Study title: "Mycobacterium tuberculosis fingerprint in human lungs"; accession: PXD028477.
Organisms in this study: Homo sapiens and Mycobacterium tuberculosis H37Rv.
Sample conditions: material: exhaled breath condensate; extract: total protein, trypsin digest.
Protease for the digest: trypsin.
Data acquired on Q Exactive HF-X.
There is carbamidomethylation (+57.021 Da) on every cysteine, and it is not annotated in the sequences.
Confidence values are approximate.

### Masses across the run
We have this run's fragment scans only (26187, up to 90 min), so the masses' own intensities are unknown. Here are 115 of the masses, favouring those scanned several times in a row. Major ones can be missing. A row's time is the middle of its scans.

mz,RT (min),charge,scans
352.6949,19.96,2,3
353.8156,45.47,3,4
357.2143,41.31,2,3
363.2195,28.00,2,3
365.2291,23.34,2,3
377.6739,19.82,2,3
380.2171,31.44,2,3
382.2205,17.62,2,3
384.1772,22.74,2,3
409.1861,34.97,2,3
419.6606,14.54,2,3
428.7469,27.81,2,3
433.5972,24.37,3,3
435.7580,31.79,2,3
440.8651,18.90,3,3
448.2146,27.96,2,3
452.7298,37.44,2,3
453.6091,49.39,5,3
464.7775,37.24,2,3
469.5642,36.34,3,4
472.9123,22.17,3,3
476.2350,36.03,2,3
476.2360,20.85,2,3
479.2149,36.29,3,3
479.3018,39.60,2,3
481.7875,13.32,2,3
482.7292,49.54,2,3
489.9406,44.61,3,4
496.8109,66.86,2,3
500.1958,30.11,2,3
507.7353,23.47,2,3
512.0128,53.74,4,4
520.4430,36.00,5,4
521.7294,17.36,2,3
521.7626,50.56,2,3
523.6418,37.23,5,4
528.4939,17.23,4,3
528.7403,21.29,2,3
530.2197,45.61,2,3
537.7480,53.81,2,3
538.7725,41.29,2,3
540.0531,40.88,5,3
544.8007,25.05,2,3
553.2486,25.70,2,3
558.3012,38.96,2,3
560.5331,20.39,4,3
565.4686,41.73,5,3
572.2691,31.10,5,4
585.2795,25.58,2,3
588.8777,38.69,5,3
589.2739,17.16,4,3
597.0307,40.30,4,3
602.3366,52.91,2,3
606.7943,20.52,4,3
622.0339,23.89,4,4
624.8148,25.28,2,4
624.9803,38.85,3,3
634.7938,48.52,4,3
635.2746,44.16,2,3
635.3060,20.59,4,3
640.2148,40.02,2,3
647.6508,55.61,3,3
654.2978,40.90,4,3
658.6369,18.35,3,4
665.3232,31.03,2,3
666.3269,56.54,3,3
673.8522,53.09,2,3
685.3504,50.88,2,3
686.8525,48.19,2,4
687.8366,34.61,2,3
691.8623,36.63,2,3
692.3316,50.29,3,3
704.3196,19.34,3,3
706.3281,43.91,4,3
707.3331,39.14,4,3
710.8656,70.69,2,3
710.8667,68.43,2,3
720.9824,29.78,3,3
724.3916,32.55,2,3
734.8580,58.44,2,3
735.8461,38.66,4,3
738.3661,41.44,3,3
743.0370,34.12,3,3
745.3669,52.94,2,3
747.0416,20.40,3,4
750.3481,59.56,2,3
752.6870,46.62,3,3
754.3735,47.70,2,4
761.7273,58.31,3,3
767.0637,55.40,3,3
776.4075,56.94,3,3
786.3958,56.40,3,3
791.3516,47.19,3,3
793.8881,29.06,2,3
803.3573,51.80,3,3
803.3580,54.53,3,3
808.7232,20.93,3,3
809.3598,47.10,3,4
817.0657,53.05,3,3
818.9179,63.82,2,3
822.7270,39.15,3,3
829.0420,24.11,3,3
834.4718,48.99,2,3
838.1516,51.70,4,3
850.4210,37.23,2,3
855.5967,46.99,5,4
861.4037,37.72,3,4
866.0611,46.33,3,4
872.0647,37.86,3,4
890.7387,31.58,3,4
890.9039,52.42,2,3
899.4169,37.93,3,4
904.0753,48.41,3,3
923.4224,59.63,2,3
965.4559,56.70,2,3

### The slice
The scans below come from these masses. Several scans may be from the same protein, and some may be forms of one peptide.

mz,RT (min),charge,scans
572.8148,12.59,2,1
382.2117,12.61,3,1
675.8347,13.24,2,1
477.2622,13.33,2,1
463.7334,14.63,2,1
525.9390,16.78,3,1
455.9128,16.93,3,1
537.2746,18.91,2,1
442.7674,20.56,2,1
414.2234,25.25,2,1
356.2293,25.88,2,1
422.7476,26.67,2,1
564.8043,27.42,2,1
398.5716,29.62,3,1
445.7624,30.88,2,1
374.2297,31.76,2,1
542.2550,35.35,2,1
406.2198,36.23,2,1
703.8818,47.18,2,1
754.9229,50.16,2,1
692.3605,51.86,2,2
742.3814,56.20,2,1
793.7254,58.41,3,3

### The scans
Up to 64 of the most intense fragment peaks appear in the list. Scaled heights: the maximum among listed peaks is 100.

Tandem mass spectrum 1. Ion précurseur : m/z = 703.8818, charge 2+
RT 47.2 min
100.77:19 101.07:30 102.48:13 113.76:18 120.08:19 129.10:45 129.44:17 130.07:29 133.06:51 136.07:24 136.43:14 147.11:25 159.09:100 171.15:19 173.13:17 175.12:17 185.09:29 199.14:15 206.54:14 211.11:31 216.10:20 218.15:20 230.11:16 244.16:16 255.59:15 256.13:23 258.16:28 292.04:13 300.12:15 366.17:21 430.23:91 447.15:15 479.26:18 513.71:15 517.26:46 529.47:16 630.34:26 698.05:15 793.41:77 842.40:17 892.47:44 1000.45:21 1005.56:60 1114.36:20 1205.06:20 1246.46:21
Interpreted peaks:
* 147.11 = y1
* 218.15 = y2
* 430.23 = y4
* 517.26 = y5
* 630.34 = y6
* 793.41 = y7
* 892.47 = y8
* 1005.56 = y9
* 230.11 = b3
* 129.10 = y1-H2O
* 101.07 = a2
* 300.12 = internal SPD
* 136.07 = Y immonium
Assignment: GATTALVYLSPDAK
Reliability: 99%
Protein: 3-oxoacyl-[acyl-carrier-protein] reductase [NADH] (fabG4, I6Y778, Mycobacterium tuberculosis)

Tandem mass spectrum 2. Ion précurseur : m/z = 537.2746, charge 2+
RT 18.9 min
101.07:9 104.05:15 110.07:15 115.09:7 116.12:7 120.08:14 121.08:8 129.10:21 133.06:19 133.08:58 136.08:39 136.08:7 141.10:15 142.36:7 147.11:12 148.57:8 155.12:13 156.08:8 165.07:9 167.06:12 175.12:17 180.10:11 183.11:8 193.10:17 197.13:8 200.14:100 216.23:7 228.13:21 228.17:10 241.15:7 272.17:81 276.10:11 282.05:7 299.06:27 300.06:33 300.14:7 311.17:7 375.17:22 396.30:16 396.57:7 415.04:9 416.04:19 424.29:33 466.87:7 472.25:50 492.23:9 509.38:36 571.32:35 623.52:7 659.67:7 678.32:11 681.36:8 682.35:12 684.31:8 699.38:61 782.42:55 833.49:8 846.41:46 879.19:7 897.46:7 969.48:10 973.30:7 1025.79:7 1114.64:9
Interpreted peaks:
* 175.12 = y1
* 272.17 = y2
* 472.25 = y4
* 571.32 = y5
* 699.38 = y6
* 846.41 = y7
* 228.13 = b2
* 375.17 = b3
* 681.36 = y6-H2O
* 682.35 = y6-NH3
* 782.42 = y7-CH4SO
* 311.17 = b3-CH4SO
* 200.14 = a2
* 101.07 = Q immonium
Assignment: NIM[+15.9949]QVAEPR
Reliability: 99%
Protein: Short-chain dehydrogenase/reductase family 9C member 7 (SDR9C7, Q8NEX9, Homo sapiens)

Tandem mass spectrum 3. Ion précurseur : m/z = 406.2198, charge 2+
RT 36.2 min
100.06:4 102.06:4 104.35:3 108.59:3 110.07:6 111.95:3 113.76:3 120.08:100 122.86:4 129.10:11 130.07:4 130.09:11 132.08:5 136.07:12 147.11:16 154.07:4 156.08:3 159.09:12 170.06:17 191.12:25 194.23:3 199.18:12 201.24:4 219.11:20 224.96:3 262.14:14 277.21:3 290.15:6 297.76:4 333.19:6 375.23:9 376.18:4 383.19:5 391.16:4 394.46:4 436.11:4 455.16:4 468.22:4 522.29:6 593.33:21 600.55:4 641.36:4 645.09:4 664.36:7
Interpreted peaks:
* 147.11 = y1
* 262.14 = y2
* 375.23 = y3
* 522.29 = y4
* 593.33 = y5
* 664.36 = y6
* 219.11 = b2
* 290.15 = b3
* 129.10 = y1-H2O
* 130.09 = y1-NH3
* 191.12 = a2
* 376.18 = internal FID
* 120.08 = F immonium
Assignment: FAAFIDK
Reliability: 99%
Protein: Keratin, type II cuticular Hb5 (KRT85, P78386, Homo sapiens) (or a close relative)

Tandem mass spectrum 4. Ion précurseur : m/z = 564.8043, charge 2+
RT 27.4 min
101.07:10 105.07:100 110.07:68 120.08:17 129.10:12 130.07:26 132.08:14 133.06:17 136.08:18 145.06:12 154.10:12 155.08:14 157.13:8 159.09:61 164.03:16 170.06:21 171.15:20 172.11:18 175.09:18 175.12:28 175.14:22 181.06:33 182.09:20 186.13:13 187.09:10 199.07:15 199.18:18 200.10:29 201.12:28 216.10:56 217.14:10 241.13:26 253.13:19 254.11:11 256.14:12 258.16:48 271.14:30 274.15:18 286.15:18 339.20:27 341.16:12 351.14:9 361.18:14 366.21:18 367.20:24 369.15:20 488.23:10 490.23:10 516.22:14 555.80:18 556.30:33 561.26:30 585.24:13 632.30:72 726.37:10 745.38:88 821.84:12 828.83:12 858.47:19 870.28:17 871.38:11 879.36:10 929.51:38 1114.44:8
Interpreted peaks:
* 175.12 = y1
* 361.18 = y3
* 490.23 = y4
* 561.26 = y5
* 632.30 = y6
* 745.38 = y7
* 858.47 = y8
* 929.51 = y9
* 200.10 = b2
* 271.14 = b3
* 182.09 = b2-H2O
* 253.13 = b3-H2O
* 254.11 = b3-NH3
* 366.21 = b4-H2O
* 367.20 = b4-NH3
* 101.07 = a1
* 172.11 = a2
* 555.80 = precursor-H2O 2+
Assignment: QAAILAAEADR
Reliability: 99%
Protein: Uncharacterized protein Rv1488 (Rv1488, P9WPR9, Mycobacterium tuberculosis)

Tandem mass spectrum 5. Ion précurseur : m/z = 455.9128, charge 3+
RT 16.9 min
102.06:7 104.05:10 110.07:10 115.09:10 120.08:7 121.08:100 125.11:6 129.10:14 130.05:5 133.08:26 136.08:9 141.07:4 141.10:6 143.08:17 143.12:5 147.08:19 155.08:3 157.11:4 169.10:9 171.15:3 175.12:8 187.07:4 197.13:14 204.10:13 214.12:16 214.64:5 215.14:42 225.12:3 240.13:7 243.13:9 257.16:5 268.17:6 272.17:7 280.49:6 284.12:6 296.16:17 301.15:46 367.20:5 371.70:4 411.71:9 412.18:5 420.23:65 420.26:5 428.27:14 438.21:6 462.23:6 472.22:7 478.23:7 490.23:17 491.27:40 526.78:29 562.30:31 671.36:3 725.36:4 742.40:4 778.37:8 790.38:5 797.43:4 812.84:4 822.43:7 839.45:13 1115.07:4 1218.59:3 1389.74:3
Interpreted peaks:
* 175.12 = y1
* 272.17 = y2
* 428.27 = y3
* 214.64 = y3 2+
* 671.36 = y6
* 742.40 = y7
* 371.70 = y7 2+
* 839.45 = y8
* 420.23 = y8 2+
* 491.27 = y10 2+
* 526.78 = y11 2+
* 562.30 = y12 2+
* 243.13 = b2
* 157.11 = y1-H2O
* 725.36 = y7-NH3
* 822.43 = y8-NH3
* 411.71 = y8-NH3 2+
* 225.12 = b2-H2O
* 296.16 = b3-H2O
* 367.20 = b4-H2O
* 102.06 = a1
* 215.14 = a2
* 115.09 = internal AA-CO
* 141.10 = internal AP-CO
* 143.08 = internal AA
* 169.10 = internal AP
* 187.07 = internal AD
* 214.12 = internal AAA
* 240.13 = internal AAP
* 412.18 = internal PAGAD
Assignment: ELAAAAPAGADRPR
Reliability: 99%
Protein: Small ribosomal subunit protein uS3 (rpsC, P9WH37, Mycobacterium tuberculosis)

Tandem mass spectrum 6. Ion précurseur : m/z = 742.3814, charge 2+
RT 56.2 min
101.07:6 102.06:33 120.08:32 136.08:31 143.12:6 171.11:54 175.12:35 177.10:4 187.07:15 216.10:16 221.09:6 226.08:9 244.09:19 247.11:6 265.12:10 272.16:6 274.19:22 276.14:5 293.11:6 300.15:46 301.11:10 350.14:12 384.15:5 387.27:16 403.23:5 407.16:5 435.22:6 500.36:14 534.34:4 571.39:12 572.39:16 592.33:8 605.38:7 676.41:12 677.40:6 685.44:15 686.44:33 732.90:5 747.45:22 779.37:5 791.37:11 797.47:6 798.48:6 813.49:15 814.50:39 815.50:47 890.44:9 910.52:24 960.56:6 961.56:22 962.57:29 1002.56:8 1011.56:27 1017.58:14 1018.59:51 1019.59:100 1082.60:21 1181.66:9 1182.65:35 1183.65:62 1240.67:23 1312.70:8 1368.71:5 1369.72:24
Interpreted peaks:
* 175.12 = y1
* 534.34 = y4
* 605.38 = y5
* 676.41 = y6
* 747.45 = y7
* 910.52 = y8
* 1011.56 = y9
* 1082.60 = y10
* 1183.65 = y11
* 592.33 = y11 2+
* 1240.67 = y12
* 1369.72 = y13
* 244.09 = b2
* 301.11 = b3
* 226.08 = b2-H2O
* 384.15 = b4-H2O
* 216.10 = a2
* 102.06 = E immonium
* 120.08 = F immonium
* 136.08 = Y immonium
Assignment: NEGTATYAAAVLFR
Reliability: 99%
Protein: Junction plakoglobin (JUP, P14923, Homo sapiens)

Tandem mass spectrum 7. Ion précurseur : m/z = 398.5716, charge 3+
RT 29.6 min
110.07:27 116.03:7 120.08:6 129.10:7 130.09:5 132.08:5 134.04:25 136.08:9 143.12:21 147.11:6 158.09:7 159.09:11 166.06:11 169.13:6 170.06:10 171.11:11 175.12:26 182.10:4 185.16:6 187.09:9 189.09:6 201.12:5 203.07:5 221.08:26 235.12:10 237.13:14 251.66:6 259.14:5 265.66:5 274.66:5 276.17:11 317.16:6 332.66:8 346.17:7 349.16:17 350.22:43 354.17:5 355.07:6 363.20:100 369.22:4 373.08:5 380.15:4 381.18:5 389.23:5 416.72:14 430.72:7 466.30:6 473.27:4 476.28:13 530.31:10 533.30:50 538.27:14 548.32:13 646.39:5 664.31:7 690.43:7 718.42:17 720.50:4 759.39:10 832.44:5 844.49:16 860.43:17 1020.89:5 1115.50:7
Interpreted peaks:
* 175.12 = y1
* 276.17 = y2
* 363.20 = y3
* 182.10 = y3 2+
* 476.28 = y4
* 533.30 = y5
* 646.39 = y6
* 844.49 = y8
* 350.22 = b3
* 548.32 = b5
* 274.66 = b5 2+
* 718.42 = b7
* 158.09 = y1-NH3
* 259.14 = y2-NH3
* 346.17 = y3-NH3
* 530.31 = b5-H2O
* 265.66 = b5-H2O 2+
* 185.16 = a2
* 690.43 = a7
* 143.12 = internal LG-CO
* 171.11 = internal LG
* 189.09 = internal ST
* 201.12 = internal IS
* 235.12 = internal HP
* 237.13 = internal VH
* 369.22 = internal PTLG
* 110.07 = H immonium
Assignment: IVHPTLGISTR
Reliability: 99%
Protein: Probable serine protease HtrA1 (htrA1, O06291, Mycobacterium tuberculosis)

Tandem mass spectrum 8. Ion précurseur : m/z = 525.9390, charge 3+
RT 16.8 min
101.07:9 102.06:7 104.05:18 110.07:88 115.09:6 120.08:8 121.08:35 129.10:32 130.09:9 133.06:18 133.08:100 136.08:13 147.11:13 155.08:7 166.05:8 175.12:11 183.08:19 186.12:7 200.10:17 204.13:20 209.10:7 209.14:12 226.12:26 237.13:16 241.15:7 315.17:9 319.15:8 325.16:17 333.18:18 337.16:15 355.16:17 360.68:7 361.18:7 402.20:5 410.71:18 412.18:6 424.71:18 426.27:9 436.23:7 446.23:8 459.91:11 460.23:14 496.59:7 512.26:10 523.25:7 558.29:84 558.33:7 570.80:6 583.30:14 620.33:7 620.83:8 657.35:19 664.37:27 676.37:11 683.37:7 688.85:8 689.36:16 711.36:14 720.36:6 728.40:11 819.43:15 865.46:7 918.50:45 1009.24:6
Interpreted peaks:
* 147.11 = y1
* 204.13 = y2
* 333.18 = y3
* 558.29 = y5
* 657.35 = y6
* 728.40 = y7
* 865.46 = y8
* 570.80 = y10 2+
* 620.33 = y11 2+
* 688.85 = y12 2+
* 200.10 = b2
* 337.16 = b3
* 436.23 = b4
* 583.30 = b5
* 711.36 = b6
* 424.71 = b7 2+
* 460.23 = b8 2+
* 129.10 = y1-H2O
* 130.09 = y1-NH3
* 186.12 = y2-H2O
* 315.17 = y3-H2O
* 183.08 = b2-NH3
* 319.15 = b3-H2O
* 209.10 = internal HA
* 209.14 = internal HV-CO
* 226.12 = internal PQ
* 237.13 = internal HV
* 355.16 = internal PQE
* 412.18 = internal PQEG
* 512.26 = internal QHVF
* 101.07 = Q immonium
* 102.06 = E immonium
* 110.07 = H immonium
* 120.08 = F immonium
* 620.83 = y11 2+ isotope
Assignment: AQHVFQHAVPQEGK
Reliability: 99%
Protein: Bleomycin hydrolase (BLMH, Q13867, Homo sapiens)

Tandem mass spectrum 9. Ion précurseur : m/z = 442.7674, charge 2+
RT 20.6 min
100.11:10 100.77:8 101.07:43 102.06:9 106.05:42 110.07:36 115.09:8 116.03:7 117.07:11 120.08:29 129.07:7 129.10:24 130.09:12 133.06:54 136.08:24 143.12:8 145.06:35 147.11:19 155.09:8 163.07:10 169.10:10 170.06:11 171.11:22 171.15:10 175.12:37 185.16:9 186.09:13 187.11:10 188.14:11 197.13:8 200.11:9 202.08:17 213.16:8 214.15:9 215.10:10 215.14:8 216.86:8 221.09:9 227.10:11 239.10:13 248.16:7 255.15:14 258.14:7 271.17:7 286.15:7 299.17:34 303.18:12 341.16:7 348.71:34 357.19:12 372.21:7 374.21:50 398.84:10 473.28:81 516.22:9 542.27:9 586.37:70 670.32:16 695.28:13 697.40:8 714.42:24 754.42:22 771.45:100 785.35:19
Interpreted peaks:
* 175.12 = y1
* 303.18 = y2
* 374.21 = y3
* 473.28 = y4
* 586.37 = y5
* 714.42 = y6
* 771.45 = y7
* 171.11 = b2
* 299.17 = b3
* 286.15 = y2-NH3
* 357.19 = y3-NH3
* 697.40 = y6-NH3
* 754.42 = y7-NH3
* 143.12 = a2
* 271.17 = a3
* 185.16 = internal LV-CO
* 186.09 = internal GQ
* 213.16 = internal LV
* 101.07 = Q immonium
Assignment: IGQLVAQR
Reliability: 99%
Protein: D-3-phosphoglycerate dehydrogenase (serA, P9WNX3, Mycobacterium tuberculosis)

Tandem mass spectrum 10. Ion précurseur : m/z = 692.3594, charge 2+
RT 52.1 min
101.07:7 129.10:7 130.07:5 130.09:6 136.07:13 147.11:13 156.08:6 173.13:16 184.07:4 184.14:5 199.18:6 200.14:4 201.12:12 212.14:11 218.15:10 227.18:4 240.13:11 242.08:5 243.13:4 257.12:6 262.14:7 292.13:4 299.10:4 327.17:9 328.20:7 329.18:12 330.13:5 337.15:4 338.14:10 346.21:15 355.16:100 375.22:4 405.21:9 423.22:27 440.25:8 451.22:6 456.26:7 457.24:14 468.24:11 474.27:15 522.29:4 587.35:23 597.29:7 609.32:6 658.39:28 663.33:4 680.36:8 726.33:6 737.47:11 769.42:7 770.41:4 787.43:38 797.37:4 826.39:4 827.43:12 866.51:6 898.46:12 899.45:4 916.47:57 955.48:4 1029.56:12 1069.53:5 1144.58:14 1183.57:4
Interpreted peaks: nothing assigned
Assignment: unidentified

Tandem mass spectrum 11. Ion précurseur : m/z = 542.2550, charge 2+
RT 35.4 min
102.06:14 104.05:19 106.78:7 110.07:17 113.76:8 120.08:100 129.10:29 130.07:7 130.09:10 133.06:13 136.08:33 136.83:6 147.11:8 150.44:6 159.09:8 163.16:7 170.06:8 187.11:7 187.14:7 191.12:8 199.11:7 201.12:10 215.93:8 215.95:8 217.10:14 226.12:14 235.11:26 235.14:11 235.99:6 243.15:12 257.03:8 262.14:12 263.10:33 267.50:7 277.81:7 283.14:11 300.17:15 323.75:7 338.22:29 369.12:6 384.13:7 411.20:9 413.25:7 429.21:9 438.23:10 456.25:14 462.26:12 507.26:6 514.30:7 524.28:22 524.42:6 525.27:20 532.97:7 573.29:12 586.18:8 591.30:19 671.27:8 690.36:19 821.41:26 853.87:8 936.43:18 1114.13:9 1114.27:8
Interpreted peaks:
* 147.11 = y1
* 262.14 = y2
* 462.26 = y4
* 591.30 = y5
* 690.36 = y6
* 821.41 = y7
* 936.43 = y8
* 263.10 = b2
* 129.10 = y1-H2O
* 130.09 = y1-NH3
* 573.29 = y5-H2O
* 235.11 = a2
* 102.06 = E immonium
* 104.05 = M immonium
* 120.08 = F immonium
Assignment: FDMVETVDK
Reliability: 99%
Protein: DUF4333 domain-containing protein (Rv3033, I6YAY5, Mycobacterium tuberculosis)

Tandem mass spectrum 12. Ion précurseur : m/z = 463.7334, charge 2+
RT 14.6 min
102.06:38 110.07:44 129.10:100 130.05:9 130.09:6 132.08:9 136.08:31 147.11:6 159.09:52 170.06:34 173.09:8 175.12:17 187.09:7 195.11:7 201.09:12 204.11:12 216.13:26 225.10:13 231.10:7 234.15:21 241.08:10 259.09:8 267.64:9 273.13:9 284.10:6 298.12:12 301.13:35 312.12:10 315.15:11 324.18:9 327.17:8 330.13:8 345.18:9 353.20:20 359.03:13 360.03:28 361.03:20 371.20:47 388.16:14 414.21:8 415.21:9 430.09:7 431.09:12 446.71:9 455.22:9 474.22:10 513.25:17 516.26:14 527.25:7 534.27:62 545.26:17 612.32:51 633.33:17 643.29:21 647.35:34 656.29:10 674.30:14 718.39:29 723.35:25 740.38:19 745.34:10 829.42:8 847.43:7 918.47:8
Interpreted peaks:
* 175.12 = y1
* 513.25 = y4
* 612.32 = y5
* 740.38 = y6
* 315.15 = b2
* 414.21 = b3
* 723.35 = y6-NH3
* 298.12 = b2-NH3
* 455.22 = precursor-NH3 2+
* 110.07 = H immonium
* 159.09 = W immonium
Assignment: WQVSNHR
Reliability: 95%
Protein: Possible beta-1,3-glucanase (Rv0315, O07242, Mycobacterium tuberculosis)

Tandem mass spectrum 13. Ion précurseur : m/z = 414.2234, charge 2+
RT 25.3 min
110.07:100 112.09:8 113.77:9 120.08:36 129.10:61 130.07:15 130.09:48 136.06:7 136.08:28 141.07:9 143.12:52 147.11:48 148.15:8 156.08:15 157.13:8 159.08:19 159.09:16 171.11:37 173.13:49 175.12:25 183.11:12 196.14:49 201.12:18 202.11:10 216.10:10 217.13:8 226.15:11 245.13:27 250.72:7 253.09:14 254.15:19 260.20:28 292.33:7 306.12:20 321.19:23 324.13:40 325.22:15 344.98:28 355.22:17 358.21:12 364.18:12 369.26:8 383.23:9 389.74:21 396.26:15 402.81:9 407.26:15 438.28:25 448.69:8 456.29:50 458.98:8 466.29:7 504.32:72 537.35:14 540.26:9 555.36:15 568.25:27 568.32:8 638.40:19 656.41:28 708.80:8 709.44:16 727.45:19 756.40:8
Interpreted peaks:
* 147.11 = y1
* 260.20 = y2
* 407.26 = y3
* 504.32 = y4
* 321.19 = y5 2+
* 756.40 = y6
* 324.13 = b3
* 568.25 = b5
* 129.10 = y1-H2O
* 130.09 = y1-NH3
* 306.12 = b3-H2O
* 159.08 = a2
* 540.26 = a5
* 358.21 = internal PFL
* 110.07 = H immonium
* 120.08 = F immonium
Assignment: ADHPFLK
Reliability: 99%
Protein: Gasdermin-A (GSDMA, Q96QA5, Homo sapiens)

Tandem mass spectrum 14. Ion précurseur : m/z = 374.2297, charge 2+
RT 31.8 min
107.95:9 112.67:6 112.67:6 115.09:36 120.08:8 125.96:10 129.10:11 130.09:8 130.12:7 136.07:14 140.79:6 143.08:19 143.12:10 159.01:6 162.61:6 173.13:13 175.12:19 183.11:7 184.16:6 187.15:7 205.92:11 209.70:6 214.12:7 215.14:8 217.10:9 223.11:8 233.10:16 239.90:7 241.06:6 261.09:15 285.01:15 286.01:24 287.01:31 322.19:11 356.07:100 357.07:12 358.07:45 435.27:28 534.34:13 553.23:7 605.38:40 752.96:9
Relative to scan 6, the neutral mass is about 736.30 Da lighter. Shared peaks include that scan's y1, y4 and y5.
Interpreted peaks:
* 175.12 = y1
* 322.19 = y2
* 435.27 = y3
* 534.34 = y4
* 605.38 = y5
* 143.08 = b2
* 214.12 = b3
* 115.09 = a2
* 120.08 = F immonium
Assignment: AAAVLFR
Reliability: 98%
Protein: Junction plakoglobin (JUP, P14923, Homo sapiens) (or a close relative)

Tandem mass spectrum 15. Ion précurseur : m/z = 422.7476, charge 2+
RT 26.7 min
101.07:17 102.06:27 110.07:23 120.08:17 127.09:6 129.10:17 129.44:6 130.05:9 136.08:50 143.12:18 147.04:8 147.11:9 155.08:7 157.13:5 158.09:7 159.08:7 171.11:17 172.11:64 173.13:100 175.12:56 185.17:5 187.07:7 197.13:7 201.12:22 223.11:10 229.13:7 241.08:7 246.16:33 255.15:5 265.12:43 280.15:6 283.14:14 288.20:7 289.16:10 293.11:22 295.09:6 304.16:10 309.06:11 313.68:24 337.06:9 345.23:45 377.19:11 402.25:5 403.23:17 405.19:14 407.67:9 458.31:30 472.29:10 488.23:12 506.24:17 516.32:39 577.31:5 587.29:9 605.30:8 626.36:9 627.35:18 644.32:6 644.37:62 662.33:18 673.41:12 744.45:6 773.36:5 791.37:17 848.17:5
Interpreted peaks:
* 175.12 = y1
* 246.16 = y2
* 345.23 = y3
* 458.31 = y4
* 644.37 = y6
* 201.12 = b2
* 158.09 = y1-NH3
* 229.13 = y2-NH3
* 626.36 = y6-H2O
* 627.35 = y6-NH3
* 313.68 = y6-H2O 2+
* 173.13 = a2
* 102.06 = E immonium
Assignment: TVGELVAR
Reliability: 95%
Protein: DNA-directed RNA polymerase subunit alpha (rpoA, P9WGZ1, Mycobacterium tuberculosis)

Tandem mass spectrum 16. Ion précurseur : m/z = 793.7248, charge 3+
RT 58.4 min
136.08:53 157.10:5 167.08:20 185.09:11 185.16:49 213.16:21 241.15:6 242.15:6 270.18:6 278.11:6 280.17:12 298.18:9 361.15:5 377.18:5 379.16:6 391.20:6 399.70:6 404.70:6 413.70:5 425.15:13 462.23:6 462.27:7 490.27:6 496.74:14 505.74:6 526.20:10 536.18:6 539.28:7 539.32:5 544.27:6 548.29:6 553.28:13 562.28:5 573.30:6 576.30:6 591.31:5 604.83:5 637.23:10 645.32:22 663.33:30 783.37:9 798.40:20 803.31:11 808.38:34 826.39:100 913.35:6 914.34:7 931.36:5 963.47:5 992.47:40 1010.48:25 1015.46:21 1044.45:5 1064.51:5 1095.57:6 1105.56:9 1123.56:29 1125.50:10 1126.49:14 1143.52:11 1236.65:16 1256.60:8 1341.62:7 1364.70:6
Interpreted peaks: nothing assigned
Assignment: unassigned

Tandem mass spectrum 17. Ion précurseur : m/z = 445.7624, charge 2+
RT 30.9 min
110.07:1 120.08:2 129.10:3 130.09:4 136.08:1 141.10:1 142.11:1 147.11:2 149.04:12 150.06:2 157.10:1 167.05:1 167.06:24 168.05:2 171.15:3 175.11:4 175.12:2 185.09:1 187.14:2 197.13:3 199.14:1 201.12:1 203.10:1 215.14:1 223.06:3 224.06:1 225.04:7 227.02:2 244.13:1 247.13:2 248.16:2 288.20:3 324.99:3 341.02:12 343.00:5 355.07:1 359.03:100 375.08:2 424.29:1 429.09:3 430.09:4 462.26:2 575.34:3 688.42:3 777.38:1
Interpreted peaks:
* 147.11 = y1
* 248.16 = y2
* 462.26 = y4
* 575.34 = y5
* 688.42 = y6
* 203.10 = b2
* 129.10 = y1-H2O
* 130.09 = y1-NH3
* 185.09 = b2-H2O
* 175.11 = a2
Assignment: TTLLDVTK
Reliability: 90%
Protein: Short-chain dehydrogenase/reductase family 9C member 7 (SDR9C7, Q8NEX9, Homo sapiens) (or a close relative)

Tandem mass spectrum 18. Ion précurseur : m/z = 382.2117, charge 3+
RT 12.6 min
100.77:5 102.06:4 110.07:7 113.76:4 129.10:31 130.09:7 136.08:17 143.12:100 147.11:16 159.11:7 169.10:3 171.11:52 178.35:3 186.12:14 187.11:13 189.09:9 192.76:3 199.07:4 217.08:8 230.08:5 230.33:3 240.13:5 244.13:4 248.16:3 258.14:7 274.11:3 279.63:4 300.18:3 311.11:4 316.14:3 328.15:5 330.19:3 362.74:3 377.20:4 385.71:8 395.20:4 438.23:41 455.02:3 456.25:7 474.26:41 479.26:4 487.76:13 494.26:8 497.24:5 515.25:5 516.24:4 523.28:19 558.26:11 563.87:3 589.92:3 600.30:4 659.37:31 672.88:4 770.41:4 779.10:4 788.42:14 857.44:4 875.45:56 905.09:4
Interpreted peaks:
* 147.11 = y1
* 377.20 = y3
* 474.26 = y4
* 659.37 = y6
* 330.19 = y6 2+
* 788.42 = y7
* 875.45 = y8
* 438.23 = y8 2+
* 487.76 = y9 2+
* 523.28 = y10 2+
* 171.11 = b2
* 129.10 = y1-H2O
* 130.09 = y1-NH3
* 258.14 = y2-H2O
* 456.25 = y4-H2O
* 770.41 = y7-H2O
* 385.71 = y7-H2O 2+
* 857.44 = y8-H2O
* 143.12 = a2
* 159.11 = internal VS-CO
* 169.10 = internal VS-H2O
* 186.12 = internal GK
* 187.11 = internal VS
* 189.09 = internal SE-CO
* 199.07 = internal SE-H2O
* 217.08 = internal SE
* 274.11 = internal SEG
* 328.15 = internal PTE
* 102.06 = E immonium
Assignment: VAVSEGKPTEK
Reliability: 99%
Protein: Alpha-crystallin (hspX, P9WMK1, Mycobacterium tuberculosis)

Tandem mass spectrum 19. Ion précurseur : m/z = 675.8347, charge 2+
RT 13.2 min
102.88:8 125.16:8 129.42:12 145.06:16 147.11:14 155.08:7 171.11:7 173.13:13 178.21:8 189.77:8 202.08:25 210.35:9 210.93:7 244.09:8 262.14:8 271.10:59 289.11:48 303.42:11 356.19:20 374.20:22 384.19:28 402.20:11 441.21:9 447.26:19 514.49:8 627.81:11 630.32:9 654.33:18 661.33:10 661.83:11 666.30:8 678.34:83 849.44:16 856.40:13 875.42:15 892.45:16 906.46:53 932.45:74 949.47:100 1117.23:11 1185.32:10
Interpreted peaks: nothing assigned
Assignment: not identified

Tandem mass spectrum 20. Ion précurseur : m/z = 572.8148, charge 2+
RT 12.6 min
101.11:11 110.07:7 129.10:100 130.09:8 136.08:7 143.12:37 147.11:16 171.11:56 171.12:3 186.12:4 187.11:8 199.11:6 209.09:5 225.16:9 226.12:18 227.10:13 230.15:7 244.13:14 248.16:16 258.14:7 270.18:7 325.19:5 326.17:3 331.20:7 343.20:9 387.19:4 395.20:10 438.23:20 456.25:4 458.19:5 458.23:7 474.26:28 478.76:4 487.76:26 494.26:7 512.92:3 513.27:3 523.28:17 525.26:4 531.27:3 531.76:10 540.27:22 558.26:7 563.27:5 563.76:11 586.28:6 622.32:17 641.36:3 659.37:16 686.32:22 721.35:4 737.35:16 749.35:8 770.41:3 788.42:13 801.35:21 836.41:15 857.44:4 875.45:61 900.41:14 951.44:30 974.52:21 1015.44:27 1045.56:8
The same neutral mass as scan 18, in a different charge state and at about the same time. The peaks in common include that scan's y1, y4, y6, y7, y8, y8 2+, y9 2+ and y10 2+.
Interpreted peaks:
* 147.11 = y1
* 474.26 = y4
* 659.37 = y6
* 788.42 = y7
* 875.45 = y8
* 438.23 = y8 2+
* 974.52 = y9
* 487.76 = y9 2+
* 1045.56 = y10
* 523.28 = y10 2+
* 171.11 = b2
* 270.18 = b3
* 129.10 = y1-H2O
* 130.09 = y1-NH3
* 258.14 = y2-H2O
* 456.25 = y4-H2O
* 641.36 = y6-H2O
* 770.41 = y7-H2O
* 857.44 = y8-H2O
* 478.76 = y9-H2O 2+
* 143.12 = a2
* 186.12 = internal GK
* 187.11 = internal VS
* 199.11 = internal PT
* 387.19 = internal AVSE
* 101.11 = K immonium
Assignment: VAVSEGKPTEK
Reliability: 99%
Protein: Alpha-crystallin (hspX, P9WMK1, Mycobacterium tuberculosis)

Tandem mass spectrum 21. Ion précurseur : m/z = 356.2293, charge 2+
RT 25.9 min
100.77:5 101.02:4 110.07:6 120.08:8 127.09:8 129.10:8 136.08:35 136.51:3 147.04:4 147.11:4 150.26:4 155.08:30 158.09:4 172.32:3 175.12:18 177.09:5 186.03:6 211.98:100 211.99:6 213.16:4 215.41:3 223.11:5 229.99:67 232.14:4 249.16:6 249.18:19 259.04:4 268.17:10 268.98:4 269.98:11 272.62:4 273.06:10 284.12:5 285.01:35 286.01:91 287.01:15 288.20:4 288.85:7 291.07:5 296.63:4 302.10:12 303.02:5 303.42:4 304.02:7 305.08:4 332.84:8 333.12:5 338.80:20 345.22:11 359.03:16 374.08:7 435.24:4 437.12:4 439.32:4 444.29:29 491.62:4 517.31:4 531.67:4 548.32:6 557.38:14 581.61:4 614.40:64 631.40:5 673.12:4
Interpreted peaks:
* 175.12 = y1
* 232.14 = y2
* 345.22 = y3
* 444.29 = y4
* 557.38 = y5
* 614.40 = y6
* 155.08 = b2
* 268.17 = b3
* 158.09 = y1-NH3
* 127.09 = a2
Assignment: PGIVIGR
Reliability: 99%
Protein: Small ribosomal subunit protein uS3 (rpsC, P9WH37, Mycobacterium tuberculosis)

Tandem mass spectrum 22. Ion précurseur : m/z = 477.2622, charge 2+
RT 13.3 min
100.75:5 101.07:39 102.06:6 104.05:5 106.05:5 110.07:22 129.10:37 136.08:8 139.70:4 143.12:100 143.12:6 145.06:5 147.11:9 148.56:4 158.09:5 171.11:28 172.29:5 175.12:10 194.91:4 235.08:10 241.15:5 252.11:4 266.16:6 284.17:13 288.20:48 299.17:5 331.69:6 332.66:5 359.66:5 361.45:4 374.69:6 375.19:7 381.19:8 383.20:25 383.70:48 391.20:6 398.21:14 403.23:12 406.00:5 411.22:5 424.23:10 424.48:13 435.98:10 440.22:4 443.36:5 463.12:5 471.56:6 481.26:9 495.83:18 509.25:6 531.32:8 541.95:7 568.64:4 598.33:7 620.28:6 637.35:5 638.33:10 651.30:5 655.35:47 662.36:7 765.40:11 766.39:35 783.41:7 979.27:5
Interpreted peaks:
* 147.11 = y1
* 284.17 = y2
* 398.21 = y3
* 598.33 = y5
* 655.35 = y6
* 783.41 = y7
* 171.11 = b2
* 299.17 = b3
* 129.10 = y1-H2O
* 266.16 = y2-H2O
* 381.19 = y3-NH3
* 637.35 = y6-H2O
* 638.33 = y6-NH3
* 765.40 = y7-H2O
* 766.39 = y7-NH3
* 383.20 = y7-H2O 2+
* 383.70 = y7-NH3 2+
* 143.12 = a2
* 145.06 = internal GS
* 252.11 = internal NH
* 101.07 = Q immonium
* 110.07 = H immonium
Assignment: GLQGSINHK
Reliability: 99%
Protein: Gasdermin-A (GSDMA, Q96QA5, Homo sapiens)

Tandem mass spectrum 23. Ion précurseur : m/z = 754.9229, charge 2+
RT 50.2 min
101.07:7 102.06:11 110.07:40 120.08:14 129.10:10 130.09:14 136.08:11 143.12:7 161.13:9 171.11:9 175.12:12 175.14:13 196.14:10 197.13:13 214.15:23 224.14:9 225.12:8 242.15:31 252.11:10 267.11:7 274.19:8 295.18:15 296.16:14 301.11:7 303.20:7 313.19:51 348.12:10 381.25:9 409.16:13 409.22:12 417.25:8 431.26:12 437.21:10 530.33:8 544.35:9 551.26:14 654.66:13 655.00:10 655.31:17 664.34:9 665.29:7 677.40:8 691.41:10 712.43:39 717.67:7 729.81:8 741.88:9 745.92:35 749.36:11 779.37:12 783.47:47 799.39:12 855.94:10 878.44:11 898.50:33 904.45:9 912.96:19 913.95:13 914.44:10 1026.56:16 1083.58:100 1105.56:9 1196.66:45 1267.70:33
Interpreted peaks:
* 175.12 = y1
* 274.19 = y2
* 712.43 = y6
* 783.47 = y7
* 898.50 = y8
* 1026.56 = y9
* 1083.58 = y10
* 1196.66 = y11
* 1267.70 = y12
* 242.15 = b2
* 313.19 = b3
* 224.14 = b2-H2O
* 225.12 = b2-NH3
* 295.18 = b3-H2O
* 296.16 = b3-NH3
* 101.07 = a1
* 214.15 = a2
* 745.92 = precursor-H2O 2+
* 143.12 = internal IG-CO
* 171.11 = internal IG
* 301.11 = internal GQD
* 102.06 = E immonium
Assignment: QLAIGQDAPIEVVR
Reliability: 99%
Protein: Probable serine protease HtrA1 (htrA1, O06291, Mycobacterium tuberculosis)

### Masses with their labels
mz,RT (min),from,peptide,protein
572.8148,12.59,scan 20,VAVSEGKPTEK,hspX
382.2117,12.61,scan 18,VAVSEGKPTEK,hspX
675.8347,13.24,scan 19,not assigned,-
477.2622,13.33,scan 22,GLQGSINHK,GSDMA
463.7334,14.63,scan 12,WQVSNHR,"Possible beta-1,3-glucanase (O07242)"
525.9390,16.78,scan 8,AQHVFQHAVPQEGK,BLMH
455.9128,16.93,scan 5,ELAAAAPAGADRPR,rpsC
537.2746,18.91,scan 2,NIM[+15.9949]QVAEPR,SDR9C7
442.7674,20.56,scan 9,IGQLVAQR,serA
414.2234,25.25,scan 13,ADHPFLK,GSDMA
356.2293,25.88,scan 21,PGIVIGR,rpsC
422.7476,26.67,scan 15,TVGELVAR,rpoA
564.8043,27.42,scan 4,QAAILAAEADR,Rv1488
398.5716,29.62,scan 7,IVHPTLGISTR,htrA1
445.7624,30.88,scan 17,TTLLDVTK,SDR9C7 (or a close relative)
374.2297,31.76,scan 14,AAAVLFR,JUP (or a close relative)
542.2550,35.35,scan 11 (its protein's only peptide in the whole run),FDMVETVDK,DUF4333 domain-containing protein (I6YAY5) (rests on one peptide)
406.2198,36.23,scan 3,FAAFIDK,KRT85 (or a close relative)
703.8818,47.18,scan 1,GATTALVYLSPDAK,fabG4
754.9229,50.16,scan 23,QLAIGQDAPIEVVR,htrA1
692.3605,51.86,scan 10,not assigned,-
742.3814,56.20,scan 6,NEGTATYAAAVLFR,JUP
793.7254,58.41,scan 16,not assigned,-

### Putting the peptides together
- Scans 2 and 17: 2 peptides of Short-chain dehydrogenase/reductase family 9C member 7 (SDR9C7, Q8NEX9, Homo sapiens). These scans cover residues 75-82 and 248-256 of its 313 residues. 1 of the peptides could also come from a close relative.
- Scans 5 and 21: 2 peptides of Small ribosomal subunit protein uS3 (rpsC, P9WH37, Mycobacterium tuberculosis). These scans cover residues 72-78 and 213-226 of its 274 residues.
- Scans 6 and 14: 2 peptides of Junction plakoglobin (JUP, P14923, Homo sapiens). These scans cover residues 638-651 of its 745 residues. 1 of the peptides could also come from a close relative.
- Scans 7 and 23: 2 peptides of Probable serine protease HtrA1 (htrA1, O06291, Mycobacterium tuberculosis). These scans cover residues 437-447 and 499-512 of its 528 residues.
- Scans 13 and 22: 2 peptides of Gasdermin-A (GSDMA, Q96QA5, Homo sapiens). These scans cover residues 135-141 and 184-192 of its 445 residues.